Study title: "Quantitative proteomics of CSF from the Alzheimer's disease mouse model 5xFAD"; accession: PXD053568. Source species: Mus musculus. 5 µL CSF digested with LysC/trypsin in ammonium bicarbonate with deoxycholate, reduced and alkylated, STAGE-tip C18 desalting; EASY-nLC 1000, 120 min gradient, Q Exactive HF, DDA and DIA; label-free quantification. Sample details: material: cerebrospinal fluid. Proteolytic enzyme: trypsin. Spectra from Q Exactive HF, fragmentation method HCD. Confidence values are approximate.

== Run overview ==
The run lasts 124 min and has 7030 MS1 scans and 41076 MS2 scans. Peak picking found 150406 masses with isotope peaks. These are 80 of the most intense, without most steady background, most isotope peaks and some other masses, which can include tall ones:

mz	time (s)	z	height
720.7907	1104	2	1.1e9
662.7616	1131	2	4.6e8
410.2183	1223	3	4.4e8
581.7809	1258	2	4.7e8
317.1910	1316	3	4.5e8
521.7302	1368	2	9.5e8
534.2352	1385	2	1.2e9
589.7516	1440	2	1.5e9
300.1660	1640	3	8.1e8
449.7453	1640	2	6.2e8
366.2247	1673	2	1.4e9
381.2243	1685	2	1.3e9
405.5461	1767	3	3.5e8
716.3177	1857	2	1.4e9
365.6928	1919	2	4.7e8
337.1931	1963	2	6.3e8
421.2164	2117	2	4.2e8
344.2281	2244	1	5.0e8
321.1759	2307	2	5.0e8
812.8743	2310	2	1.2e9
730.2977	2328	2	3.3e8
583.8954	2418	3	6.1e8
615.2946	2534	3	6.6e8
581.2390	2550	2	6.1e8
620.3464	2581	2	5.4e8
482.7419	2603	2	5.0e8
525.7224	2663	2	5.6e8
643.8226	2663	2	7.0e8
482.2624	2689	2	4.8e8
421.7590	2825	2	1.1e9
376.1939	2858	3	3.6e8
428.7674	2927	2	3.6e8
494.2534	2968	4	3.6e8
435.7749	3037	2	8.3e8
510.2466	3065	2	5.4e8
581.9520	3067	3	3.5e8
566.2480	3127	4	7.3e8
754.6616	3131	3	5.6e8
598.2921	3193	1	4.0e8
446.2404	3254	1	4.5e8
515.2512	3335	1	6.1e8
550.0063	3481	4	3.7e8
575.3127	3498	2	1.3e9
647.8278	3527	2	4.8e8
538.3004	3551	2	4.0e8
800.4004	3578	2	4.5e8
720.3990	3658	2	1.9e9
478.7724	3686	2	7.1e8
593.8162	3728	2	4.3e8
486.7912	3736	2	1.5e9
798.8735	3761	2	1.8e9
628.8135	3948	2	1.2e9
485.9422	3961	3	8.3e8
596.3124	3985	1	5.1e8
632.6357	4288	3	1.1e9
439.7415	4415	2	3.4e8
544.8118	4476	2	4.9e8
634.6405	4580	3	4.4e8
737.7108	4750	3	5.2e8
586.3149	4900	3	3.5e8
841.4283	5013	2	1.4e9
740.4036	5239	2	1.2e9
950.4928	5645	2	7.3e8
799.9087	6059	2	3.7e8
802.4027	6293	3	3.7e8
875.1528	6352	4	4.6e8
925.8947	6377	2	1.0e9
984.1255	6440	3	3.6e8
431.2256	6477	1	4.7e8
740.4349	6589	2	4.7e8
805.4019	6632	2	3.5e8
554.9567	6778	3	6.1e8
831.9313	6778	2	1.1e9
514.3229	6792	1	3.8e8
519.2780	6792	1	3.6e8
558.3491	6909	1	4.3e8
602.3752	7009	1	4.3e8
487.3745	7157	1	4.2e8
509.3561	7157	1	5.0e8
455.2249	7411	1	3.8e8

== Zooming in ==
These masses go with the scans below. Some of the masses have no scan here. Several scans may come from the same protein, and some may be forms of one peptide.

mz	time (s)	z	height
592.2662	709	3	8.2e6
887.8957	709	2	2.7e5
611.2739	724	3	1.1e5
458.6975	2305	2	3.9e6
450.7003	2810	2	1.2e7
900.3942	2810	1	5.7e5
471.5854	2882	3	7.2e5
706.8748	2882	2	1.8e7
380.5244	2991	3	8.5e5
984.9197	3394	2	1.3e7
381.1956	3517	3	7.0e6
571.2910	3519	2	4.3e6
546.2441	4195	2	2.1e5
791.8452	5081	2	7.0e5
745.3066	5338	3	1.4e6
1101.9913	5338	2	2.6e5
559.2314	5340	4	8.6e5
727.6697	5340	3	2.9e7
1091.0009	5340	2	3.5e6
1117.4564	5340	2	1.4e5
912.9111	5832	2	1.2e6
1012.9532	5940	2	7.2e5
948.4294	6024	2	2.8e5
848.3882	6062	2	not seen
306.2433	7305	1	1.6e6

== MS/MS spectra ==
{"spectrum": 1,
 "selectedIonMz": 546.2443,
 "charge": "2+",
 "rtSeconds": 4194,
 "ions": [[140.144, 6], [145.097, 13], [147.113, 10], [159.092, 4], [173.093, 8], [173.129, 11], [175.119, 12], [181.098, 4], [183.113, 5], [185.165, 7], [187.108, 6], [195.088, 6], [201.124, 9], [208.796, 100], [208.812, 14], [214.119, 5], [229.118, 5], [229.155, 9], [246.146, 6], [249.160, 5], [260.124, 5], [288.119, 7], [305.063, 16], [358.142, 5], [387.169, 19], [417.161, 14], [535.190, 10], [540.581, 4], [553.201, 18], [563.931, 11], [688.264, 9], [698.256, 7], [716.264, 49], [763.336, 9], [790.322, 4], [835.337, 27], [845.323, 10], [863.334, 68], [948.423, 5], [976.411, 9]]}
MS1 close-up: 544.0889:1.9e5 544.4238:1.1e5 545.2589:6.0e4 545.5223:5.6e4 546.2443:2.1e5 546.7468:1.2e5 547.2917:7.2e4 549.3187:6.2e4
Peptide matches:
- HGAGDDYFIP: firm
From: SPARC-like protein 1 (Sparcl1, P70663)
Fragment assignments: b2 195.09; y2 229.16; b6-H2O 535.19; b6 553.20; a7 688.26; b7-H2O 698.26; b7 716.26; a8 835.34; b8-H2O 845.32; b8 863.33; a9 948.42; b9 976.41

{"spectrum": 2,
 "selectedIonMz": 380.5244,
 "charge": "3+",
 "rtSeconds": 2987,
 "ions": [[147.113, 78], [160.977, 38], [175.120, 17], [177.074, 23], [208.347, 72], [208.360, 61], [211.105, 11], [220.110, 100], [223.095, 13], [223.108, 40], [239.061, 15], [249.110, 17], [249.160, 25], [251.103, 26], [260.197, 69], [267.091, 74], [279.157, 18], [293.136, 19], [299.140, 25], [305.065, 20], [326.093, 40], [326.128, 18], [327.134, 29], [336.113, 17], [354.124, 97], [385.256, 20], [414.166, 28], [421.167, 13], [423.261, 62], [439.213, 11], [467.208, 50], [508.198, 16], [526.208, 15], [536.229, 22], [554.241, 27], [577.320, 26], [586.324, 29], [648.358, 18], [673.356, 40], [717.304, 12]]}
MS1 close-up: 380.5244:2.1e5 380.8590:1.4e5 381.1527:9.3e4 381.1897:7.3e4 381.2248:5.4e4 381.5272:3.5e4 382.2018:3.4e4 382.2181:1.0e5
Peptide matches:
- M(+15.99)HS(-18.01)LSYYLK: tentative
From: SPARC-like protein 1 (Sparcl1, P70663), if the peptide is right
Fragment assignments: y1 147.11; internal-SY-CO 223.11; internal-SY 251.10; y2 260.20; b2-H2O 267.09; internal-YY-CO 299.14; a3 326.13; internal-YY 327.13; b3-H2O 336.11; b3 354.12; internal-SYY 414.17; y3 423.26; a4 439.21; b4 467.21; b5-H2O 536.23; b5 554.24; y4 586.32; y5 673.36; b6 717.30

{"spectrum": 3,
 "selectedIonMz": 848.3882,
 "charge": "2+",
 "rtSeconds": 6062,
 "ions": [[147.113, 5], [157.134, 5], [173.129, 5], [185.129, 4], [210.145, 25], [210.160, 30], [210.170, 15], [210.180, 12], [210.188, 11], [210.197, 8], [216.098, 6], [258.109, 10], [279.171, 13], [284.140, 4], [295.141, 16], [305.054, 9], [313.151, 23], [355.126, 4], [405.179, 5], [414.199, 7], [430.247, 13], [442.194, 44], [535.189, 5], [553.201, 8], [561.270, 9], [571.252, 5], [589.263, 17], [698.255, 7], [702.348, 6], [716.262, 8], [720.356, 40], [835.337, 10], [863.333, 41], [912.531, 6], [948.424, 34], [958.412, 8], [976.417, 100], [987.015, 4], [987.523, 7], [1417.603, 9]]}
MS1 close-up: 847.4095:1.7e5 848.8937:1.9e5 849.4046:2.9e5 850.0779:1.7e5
Against scan 1, this peptide measures about 604.29 Da heavier. Shared peaks include scan 1's b6, b7, b8 and b9.
Peptide matches:
- HGAGDDYFIPSQEFL: good
From: SPARC-like protein 1 (Sparcl1, P70663)
Fragment assignments: internal-SQ 216.10; internal-QE 258.11; y2 279.17; internal-PSQ-H2O 295.14; internal-PSQ 313.15; internal-QEF 405.18; internal-PSQE 442.19; b6-H2O 535.19; b6 553.20; internal-PSQEF 589.26; b7-H2O 698.26; y6-H2O 702.35; b7 716.26; y6 720.36; a8 835.34; b8 863.33; a9 948.42; b9-H2O 958.41; b9 976.42; b13 1417.60

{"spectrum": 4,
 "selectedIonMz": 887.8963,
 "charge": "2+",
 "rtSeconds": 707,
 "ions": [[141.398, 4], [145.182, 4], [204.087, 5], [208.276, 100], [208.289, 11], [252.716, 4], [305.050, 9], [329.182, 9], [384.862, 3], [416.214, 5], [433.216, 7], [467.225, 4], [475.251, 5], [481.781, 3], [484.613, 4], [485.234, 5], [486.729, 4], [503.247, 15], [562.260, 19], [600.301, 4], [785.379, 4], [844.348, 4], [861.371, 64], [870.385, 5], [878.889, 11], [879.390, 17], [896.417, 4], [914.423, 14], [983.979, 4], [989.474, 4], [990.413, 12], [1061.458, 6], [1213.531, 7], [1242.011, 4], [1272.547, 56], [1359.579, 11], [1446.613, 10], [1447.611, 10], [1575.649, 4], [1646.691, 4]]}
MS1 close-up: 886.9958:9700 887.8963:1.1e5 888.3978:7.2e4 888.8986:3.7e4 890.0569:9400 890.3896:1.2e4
Peptide matches:
- KAESSPNAEPSDEGNSR: firm
From: SPARC-like protein 1 (Sparcl1, P70663)
Fragment assignments: b3 329.18; b4 416.21; y4 433.22; a5 475.25; b5-H2O 485.23; b5 503.25; y5 562.26; b6 600.30; b8 785.38; y8-NH3 844.35; y8 861.37; parent-H2O++ 878.89; parent-NH3++ 879.39; b9-H2O 896.42; b9 914.42; y9 990.41; y10 1061.46; b12 1213.53; y12 1272.55; y13 1359.58; y14 1446.61; y14 iso1 1447.61; y15 1575.65; y16 1646.69

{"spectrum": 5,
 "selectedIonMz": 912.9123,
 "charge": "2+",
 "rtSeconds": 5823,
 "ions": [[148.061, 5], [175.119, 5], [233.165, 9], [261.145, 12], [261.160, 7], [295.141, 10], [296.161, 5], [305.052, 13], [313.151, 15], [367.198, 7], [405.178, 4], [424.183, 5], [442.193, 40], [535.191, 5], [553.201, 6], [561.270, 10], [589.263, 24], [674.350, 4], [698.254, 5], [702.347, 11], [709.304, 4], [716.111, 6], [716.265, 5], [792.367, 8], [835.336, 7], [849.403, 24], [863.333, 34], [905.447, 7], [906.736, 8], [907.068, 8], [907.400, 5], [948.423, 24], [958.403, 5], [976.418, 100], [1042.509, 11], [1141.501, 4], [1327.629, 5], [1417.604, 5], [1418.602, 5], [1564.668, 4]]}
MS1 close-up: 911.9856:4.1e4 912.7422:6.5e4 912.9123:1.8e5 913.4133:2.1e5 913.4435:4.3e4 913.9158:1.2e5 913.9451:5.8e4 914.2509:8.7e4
Compared with scan 3, this peptide measures about 129.05 Da heavier. The peaks in common include that scan's b6, b7, b8, b9 and b13. Moved by the same mass: scan 3's y6 to 849.40 (y7 here).
Peptide matches:
- HGAGDDYFIPSQEFLE: good
From: SPARC-like protein 1 (Sparcl1, P70663)
Fragment assignments: y1 148.06; internal-FI-CO 233.17; y2 261.15; internal-FI 261.16; internal-PSQ-H2O 295.14; internal-PSQ 313.15; internal-QEF 405.18; internal-PSQE 442.19; b6-H2O 535.19; b6 553.20; internal-PSQEF 589.26; b7-H2O 698.25; internal-PSQEFL 702.35; b13++ 709.30; b7 716.27; a8 835.34; y7 849.40; b8 863.33; a9 948.42; b9-H2O 958.40; b9 976.42; b13 1417.60; b13 iso1 1418.60; b14 1564.67

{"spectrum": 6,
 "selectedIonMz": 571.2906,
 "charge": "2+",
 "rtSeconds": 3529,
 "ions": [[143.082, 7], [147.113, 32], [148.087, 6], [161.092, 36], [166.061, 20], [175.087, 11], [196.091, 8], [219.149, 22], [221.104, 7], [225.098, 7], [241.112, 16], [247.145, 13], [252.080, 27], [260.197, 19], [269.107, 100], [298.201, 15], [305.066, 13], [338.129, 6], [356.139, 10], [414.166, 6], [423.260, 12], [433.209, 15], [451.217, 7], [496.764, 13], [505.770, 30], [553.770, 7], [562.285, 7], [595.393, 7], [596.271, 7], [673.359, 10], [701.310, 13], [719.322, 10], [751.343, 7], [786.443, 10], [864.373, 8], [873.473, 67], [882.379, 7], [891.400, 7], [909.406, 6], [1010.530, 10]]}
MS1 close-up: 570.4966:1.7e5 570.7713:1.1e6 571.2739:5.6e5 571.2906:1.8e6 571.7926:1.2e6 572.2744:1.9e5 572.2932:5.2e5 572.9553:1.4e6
Peptide matches:
- MHSLSYYLK: firm
From: SPARC-like protein 1 (Sparcl1, P70663)
Fragment assignments: y1 147.11; internal-HS 225.10; a2 241.11; y2 260.20; b2 269.11; b3-H2O 338.13; b3 356.14; internal-SYY 414.17; y3 423.26; b4-H2O 451.22; y8-H2O++ 496.76; y8++ 505.77; parent-H2O++ 562.29; y5 673.36; b6-H2O 701.31; b6 719.32; y6 786.44; b7-H2O 864.37; y7 873.47; b7 882.38; y8 1010.53

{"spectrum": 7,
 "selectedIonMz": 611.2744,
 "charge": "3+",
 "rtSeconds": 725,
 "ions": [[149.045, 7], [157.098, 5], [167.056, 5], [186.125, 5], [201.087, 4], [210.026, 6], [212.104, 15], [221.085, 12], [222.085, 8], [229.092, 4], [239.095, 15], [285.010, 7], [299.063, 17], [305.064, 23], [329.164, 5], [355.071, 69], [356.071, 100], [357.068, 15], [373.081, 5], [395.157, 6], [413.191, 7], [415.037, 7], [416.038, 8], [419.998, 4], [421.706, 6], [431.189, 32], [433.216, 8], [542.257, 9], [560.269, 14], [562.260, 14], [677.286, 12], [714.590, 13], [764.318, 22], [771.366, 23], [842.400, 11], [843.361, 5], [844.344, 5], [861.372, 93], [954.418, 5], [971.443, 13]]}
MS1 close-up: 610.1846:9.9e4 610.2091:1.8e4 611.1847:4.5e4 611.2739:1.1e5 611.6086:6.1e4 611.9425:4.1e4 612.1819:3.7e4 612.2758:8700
Against scan 4, this peptide measures about 57.02 Da heavier. The peaks in common include that scan's y4, y5 and y8. Shifted by that mass: scan 4's b5 to 560.27, b8 to 842.40, b9 to 971.44.
Peptide matches:
- K(+57.02)AESSPNAEPSDEGNSR: tentative
- (+57.02)-KAESSPNAEPSDEGNSR: speculative
The peaks do not settle the modification site.
From: SPARC-like protein 1 (Sparcl1, P70663)
Fragment assignments for the first candidate: internal-AE 201.09; internal-PN 212.10; b6++ 329.16; b8-NH3++ 413.19; b8++ 421.71; y8++ 431.19; y4 433.22; b5-H2O 542.26; b5 560.27; y5 562.26; y6 677.29; y7 764.32; b7 771.37; b8 842.40; y8-H2O 843.36; y8-NH3 844.34; y8 861.37; b9-NH3 954.42; b9 971.44

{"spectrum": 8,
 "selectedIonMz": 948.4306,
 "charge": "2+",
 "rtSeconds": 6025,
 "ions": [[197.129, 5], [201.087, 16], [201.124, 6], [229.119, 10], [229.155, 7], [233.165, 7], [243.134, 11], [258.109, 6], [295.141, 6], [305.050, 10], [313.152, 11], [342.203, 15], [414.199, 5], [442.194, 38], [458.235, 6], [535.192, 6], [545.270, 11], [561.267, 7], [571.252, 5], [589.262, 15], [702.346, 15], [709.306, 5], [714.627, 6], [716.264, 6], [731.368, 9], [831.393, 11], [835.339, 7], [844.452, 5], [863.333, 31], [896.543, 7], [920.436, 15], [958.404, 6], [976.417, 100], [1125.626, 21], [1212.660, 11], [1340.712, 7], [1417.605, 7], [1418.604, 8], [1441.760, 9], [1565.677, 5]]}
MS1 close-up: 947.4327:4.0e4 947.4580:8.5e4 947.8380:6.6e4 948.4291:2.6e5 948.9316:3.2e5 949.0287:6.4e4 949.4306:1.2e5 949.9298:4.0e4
Against scan 5, this peptide measures about 71.04 Da heavier. Shared peaks include that scan's b7, b8, b9, b13 and b13++. Moved by the same mass: that scan's y7 to 920.44 (y8 here).
Peptide matches:
- HGAGDDYFIPSQEFLEA: good
From: SPARC-like protein 1 (Sparcl1, P70663)
Fragment assignments: y2-H2O 201.09; internal-PSQ-H2O 295.14; internal-PSQ 313.15; internal-PSQE 442.19; b6-H2O 535.19; internal-PSQEF 589.26; internal-PSQEFL 702.35; b13++ 709.31; b7 716.26; a8 835.34; b8 863.33; y8 920.44; b9-H2O 958.40; b9 976.42; b13 1417.61; b13 iso1 1418.60

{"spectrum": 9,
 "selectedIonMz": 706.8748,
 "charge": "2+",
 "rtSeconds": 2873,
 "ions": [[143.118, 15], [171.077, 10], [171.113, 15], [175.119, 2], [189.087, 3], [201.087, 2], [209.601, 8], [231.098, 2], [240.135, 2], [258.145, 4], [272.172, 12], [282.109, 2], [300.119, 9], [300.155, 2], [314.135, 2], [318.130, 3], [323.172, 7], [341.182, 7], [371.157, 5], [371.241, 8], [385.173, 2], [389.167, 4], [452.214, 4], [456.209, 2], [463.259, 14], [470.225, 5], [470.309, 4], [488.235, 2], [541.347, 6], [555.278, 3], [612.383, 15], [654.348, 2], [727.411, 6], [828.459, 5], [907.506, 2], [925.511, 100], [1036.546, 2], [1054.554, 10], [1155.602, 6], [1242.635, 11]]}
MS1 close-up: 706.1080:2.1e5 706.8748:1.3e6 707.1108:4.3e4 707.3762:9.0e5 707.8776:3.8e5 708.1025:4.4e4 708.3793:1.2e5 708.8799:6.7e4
Peptide matches:
- AVSTEPTDAAVVPR: firm
From: SPARC-like protein 1 (Sparcl1, P70663)
Fragment assignments: a2 143.12; internal-ST-H2O 171.08; b2 171.11; y1 175.12; internal-ST 189.09; internal-TE 231.10; b3-H2O 240.14; b3 258.15; y2 272.17; internal-STE-H2O 300.12; internal-PTD 314.14; internal-STE 318.13; b4-H2O 341.18; y3 371.24; internal-PTDA 385.17; internal-PTDAA 456.21; y9++ 463.26; b5-H2O 470.23; y4 470.31; b5 488.24; y5 541.35; internal-PTDAAV 555.28; y6 612.38; y7 727.41; y8 828.46; y9-H2O 907.51; y9 925.51; y10-H2O 1036.55; y10 1054.55; y11 1155.60; y12 1242.64

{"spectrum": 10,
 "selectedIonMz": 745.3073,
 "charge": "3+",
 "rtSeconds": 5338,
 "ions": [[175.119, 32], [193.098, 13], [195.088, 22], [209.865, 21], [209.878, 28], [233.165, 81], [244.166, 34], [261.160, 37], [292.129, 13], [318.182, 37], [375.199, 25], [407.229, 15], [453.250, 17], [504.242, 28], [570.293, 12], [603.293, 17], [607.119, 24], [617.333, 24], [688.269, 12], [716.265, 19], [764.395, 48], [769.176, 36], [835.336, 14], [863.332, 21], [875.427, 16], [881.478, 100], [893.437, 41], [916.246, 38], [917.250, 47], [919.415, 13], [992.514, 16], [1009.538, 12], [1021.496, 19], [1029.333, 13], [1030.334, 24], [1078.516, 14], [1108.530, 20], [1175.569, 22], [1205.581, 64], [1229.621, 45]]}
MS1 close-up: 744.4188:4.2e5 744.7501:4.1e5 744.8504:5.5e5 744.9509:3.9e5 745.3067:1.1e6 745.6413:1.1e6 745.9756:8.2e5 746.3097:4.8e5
Peptide matches:
- HGAGDDYFIPSQEFLEAER and an iron(III) ion in place of three protons (+52.911 Da), position not fixed by the fragments: good
From: SPARC-like protein 1 (Sparcl1, P70663)
Fragment assignments: y1 175.12; b2 195.09; y3 375.20; y4 504.24; y10++ 603.29; y6 764.40; b7 769.18; y7-H2O 875.43; y7 893.44; b8 916.25; y8 1021.50; b9 1029.33; y9 1108.53; y10 1205.58

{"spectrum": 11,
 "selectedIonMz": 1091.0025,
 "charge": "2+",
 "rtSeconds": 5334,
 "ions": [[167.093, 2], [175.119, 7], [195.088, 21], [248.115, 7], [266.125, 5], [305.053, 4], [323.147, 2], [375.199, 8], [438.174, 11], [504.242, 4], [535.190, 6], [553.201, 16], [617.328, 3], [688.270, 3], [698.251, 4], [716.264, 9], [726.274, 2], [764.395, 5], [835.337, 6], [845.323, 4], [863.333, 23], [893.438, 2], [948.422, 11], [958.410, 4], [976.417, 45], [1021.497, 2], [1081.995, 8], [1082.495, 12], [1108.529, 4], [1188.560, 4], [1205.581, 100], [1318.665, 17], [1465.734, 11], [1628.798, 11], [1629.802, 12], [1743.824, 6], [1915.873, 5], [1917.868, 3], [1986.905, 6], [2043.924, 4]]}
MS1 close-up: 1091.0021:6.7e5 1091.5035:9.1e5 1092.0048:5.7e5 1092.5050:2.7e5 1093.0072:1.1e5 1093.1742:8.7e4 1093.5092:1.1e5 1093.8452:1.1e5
Relative to scan 10, the neutral mass is about 52.91 Da lighter. Recurring here: that scan's y1, y3, y4, y6, y7, y8, y9 and y10. Shifted by that mass: scan 10's b7 to 716.26, b8 to 863.33, b9 to 976.42.
Peptide matches:
- HGAGDDYFIPSQEFLEAER: firm
From: SPARC-like protein 1 (Sparcl1, P70663)
Fragment assignments: a2 167.09; y1 175.12; b2 195.09; b3-H2O 248.12; b3 266.13; b4 323.15; y3 375.20; b5 438.17; y4 504.24; b6-H2O 535.19; b6 553.20; y5 617.33; a7 688.27; b7-H2O 698.25; b7 716.26; y6 764.40; a8 835.34; b8-H2O 845.32; b8 863.33; y7 893.44; a9 948.42; b9-H2O 958.41; b9 976.42; y8 1021.50; parent-H2O++ 1082.00; parent-NH3++ 1082.50; y9 1108.53; y10-NH3 1188.56; y10 1205.58; y11 1318.67; y12 1465.73; y13 1628.80; y13 iso1 1629.80; y14 1743.82; y16 1915.87; y17 1986.91; y18 2043.92

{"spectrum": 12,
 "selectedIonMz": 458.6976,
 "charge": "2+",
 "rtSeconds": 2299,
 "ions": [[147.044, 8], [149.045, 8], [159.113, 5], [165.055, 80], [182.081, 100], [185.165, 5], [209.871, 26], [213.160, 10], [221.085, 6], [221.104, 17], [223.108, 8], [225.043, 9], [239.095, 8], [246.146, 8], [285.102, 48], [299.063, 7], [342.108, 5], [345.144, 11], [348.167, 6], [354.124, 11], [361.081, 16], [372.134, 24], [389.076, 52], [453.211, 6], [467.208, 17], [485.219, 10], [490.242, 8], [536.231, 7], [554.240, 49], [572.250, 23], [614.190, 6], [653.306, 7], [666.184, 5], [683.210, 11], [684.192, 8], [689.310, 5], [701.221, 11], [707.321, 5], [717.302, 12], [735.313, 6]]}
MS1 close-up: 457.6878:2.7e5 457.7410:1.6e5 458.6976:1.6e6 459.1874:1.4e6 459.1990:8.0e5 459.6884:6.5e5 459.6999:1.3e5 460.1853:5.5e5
Peptide matches:
- M(+15.99)HSLSYY: good
From: SPARC-like protein 1 (Sparcl1, P70663)
Fragment assignments: y1 182.08; b2-CH4SO 221.10; b2 285.10; y2 345.14; b3-H2O 354.12; b3 372.13; b4-H2O 467.21; b4 485.22; b5-H2O 554.24; b5 572.25; a6 707.32; b6-H2O 717.30; b6 735.31

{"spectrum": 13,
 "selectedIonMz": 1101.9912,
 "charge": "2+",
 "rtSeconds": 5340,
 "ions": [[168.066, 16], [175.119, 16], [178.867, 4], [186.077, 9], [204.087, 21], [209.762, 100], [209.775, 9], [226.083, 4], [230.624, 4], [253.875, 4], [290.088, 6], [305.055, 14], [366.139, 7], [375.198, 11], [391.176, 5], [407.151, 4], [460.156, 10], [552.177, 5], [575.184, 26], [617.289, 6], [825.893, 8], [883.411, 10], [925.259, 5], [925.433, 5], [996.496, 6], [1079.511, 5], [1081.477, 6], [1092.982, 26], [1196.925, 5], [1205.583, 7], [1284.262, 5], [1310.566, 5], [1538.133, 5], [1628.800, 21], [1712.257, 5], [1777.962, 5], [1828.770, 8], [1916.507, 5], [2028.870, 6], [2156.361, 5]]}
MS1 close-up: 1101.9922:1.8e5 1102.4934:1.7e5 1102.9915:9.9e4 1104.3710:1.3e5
Peptide matches:
- HGAGDDYFIPSQEFLEAER and a sodium ion in place of a proton (+21.982 Da), position not fixed by the fragments: tentative
From: SPARC-like protein 1 (Sparcl1, P70663), if the peptide is right
Fragment assignments: y1 175.12; y3 375.20; b5 460.16; b6 575.18; parent-H2O++ 1092.98; y10 1205.58; y13 1628.80; b16 1828.77; b18 2028.87

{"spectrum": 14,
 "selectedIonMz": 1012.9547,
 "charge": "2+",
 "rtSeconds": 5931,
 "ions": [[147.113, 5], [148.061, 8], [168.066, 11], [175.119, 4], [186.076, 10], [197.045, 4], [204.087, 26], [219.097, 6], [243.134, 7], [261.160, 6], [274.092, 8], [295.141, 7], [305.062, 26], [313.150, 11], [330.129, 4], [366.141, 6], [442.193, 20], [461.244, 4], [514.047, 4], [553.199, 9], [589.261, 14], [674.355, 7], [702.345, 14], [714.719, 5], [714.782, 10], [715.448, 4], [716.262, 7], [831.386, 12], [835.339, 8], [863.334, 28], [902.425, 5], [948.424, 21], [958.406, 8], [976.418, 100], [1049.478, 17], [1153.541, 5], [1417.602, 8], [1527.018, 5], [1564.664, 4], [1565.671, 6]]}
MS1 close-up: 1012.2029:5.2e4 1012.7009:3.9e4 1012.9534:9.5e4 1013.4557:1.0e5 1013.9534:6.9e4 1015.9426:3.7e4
Relative to scan 8, the neutral mass is about 129.05 Da heavier. Shared peaks include that scan's b7, b8, b9 and b13. Shifted by that mass: scan 8's y8 to 1049.48 (y9 here).
Peptide matches:
- HGAGDDYFIPSQEFLEAE: good
From: SPARC-like protein 1 (Sparcl1, P70663)
Fragment assignments: y1 148.06; y2 219.10; internal-LE 243.13; internal-FI 261.16; internal-PSQ-H2O 295.14; internal-PSQ 313.15; y3-H2O 330.13; internal-PSQE 442.19; b6 553.20; internal-PSQEF 589.26; internal-PSQEFL 702.35; b7 716.26; a8 835.34; b8 863.33; a9 948.42; b9-H2O 958.41; b9 976.42; y9 1049.48; b13 1417.60; b14 1564.66; b14 iso1 1565.67

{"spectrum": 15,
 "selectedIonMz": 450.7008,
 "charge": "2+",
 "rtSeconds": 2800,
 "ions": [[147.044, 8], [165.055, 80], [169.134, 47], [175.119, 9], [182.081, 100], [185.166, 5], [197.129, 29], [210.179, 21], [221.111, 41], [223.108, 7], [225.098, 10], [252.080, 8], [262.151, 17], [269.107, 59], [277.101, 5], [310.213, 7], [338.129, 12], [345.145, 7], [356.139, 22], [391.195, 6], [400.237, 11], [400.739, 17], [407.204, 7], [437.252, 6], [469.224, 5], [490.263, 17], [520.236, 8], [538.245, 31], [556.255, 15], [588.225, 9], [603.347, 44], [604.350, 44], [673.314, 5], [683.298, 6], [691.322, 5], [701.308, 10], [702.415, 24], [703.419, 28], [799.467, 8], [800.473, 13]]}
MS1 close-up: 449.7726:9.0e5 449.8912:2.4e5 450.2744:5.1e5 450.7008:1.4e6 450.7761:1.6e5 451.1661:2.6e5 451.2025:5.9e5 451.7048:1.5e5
Compared with scan 12, the neutral mass is about 15.99 Da lighter. Shared peaks include scan 12's y1 and y2. Moved by the same mass: that scan's b2 to 269.11, b3 to 356.14, b4 to 469.22, b5 to 556.26.
Peptide matches:
- MHSLSYY: firm
From: SPARC-like protein 1 (Sparcl1, P70663)
Fragment assignments: y1 182.08; b2 269.11; b3-H2O 338.13; y2 345.15; b3 356.14; b4 469.22; b5-H2O 538.25; b5 556.26; b6-H2O 701.31

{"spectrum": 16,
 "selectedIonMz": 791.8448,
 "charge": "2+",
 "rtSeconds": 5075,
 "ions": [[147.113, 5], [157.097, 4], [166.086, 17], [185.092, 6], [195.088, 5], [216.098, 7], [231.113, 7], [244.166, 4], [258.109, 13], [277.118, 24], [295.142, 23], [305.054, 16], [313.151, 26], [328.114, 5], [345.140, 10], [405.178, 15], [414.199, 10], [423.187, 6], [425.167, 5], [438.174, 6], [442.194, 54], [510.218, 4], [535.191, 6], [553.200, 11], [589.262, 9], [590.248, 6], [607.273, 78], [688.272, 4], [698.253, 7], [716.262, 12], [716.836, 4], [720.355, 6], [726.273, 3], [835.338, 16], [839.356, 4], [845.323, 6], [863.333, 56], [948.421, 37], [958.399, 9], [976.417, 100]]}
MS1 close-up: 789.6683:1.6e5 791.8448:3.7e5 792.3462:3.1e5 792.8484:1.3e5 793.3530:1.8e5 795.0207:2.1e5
Compared with scan 3, this peptide measures about 113.09 Da lighter. The peaks in common include scan 3's b6, b7, b8 and b9. Shifted by that mass: that scan's y2 to 166.09 (y1 here), y6 to 607.27 (y5 here).
Peptide matches:
- HGAGDDYFIPSQEF: firm
From: SPARC-like protein 1 (Sparcl1, P70663)
Fragment assignments: internal-PS-CO 157.10; y1 166.09; internal-PS 185.09; b2 195.09; internal-SQ 216.10; internal-QE 258.11; y2-H2O 277.12; internal-PSQ-H2O 295.14; internal-PSQ 313.15; internal-SQE 345.14; y3-H2O 405.18; y3 423.19; b5 438.17; internal-PSQE 442.19; y4 510.22; b6-H2O 535.19; b6 553.20; y5-H2O 589.26; y5-NH3 590.25; y5 607.27; a7 688.27; b7-H2O 698.25; b7 716.26; y6 720.36; a8 835.34; b8-H2O 845.32; b8 863.33; a9 948.42; b9-H2O 958.40; b9 976.42

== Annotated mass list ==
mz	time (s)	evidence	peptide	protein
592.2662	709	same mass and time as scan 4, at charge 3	KAESSPNAEPSDEGNSR	Sparcl1
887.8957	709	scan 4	KAESSPNAEPSDEGNSR	Sparcl1
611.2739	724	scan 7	K(+57.02)AESSPNAEPSDEGNSR (site uncertain)	Sparcl1
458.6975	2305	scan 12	M(+15.99)HSLSYY	Sparcl1
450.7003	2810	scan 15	MHSLSYY	Sparcl1
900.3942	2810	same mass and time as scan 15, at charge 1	MHSLSYY	Sparcl1
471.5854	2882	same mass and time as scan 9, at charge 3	AVSTEPTDAAVVPR	Sparcl1
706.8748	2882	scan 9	AVSTEPTDAAVVPR	Sparcl1
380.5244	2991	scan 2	M(+15.99)HS(-18.01)LSYYLK (uncertain)	Sparcl1, if the peptide is right
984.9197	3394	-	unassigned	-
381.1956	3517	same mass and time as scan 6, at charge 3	MHSLSYYLK	Sparcl1
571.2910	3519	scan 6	MHSLSYYLK	Sparcl1
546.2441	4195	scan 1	HGAGDDYFIP	Sparcl1
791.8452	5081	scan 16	HGAGDDYFIPSQEF	Sparcl1
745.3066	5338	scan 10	HGAGDDYFIPSQEFLEAER, carrying an iron(III) ion in place of three protons (+52.911 Da) at an undetermined site	Sparcl1
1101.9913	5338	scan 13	HGAGDDYFIPSQEFLEAER, carrying a sodium ion in place of a proton (+21.982 Da) at an undetermined site (only a guess)	Sparcl1, if the peptide is right
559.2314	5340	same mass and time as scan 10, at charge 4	HGAGDDYFIPSQEFLEAER, carrying an iron(III) ion in place of three protons (+52.911 Da) at an undetermined site	Sparcl1
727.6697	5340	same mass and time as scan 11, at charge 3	HGAGDDYFIPSQEFLEAER	Sparcl1
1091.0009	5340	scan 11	HGAGDDYFIPSQEFLEAER	Sparcl1
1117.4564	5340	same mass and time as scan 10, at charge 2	HGAGDDYFIPSQEFLEAER, carrying an iron(III) ion in place of three protons (+52.911 Da) at an undetermined site	Sparcl1
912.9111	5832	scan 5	HGAGDDYFIPSQEFLE	Sparcl1
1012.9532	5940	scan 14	HGAGDDYFIPSQEFLEAE	Sparcl1
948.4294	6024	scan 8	HGAGDDYFIPSQEFLEA	Sparcl1
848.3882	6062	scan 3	HGAGDDYFIPSQEFL	Sparcl1
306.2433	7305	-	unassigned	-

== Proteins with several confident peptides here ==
- Scans 1, 3, 4, 5, 6, 7, 8, 9, 10, 11, 12, 14, 15 and 16: 11 peptides of SPARC-like protein 1 (Sparcl1, P70663). These scans cover residues 314-327, 343-370 and 396-412 of its 650 residues. Scans 2 and 13 may belong here too.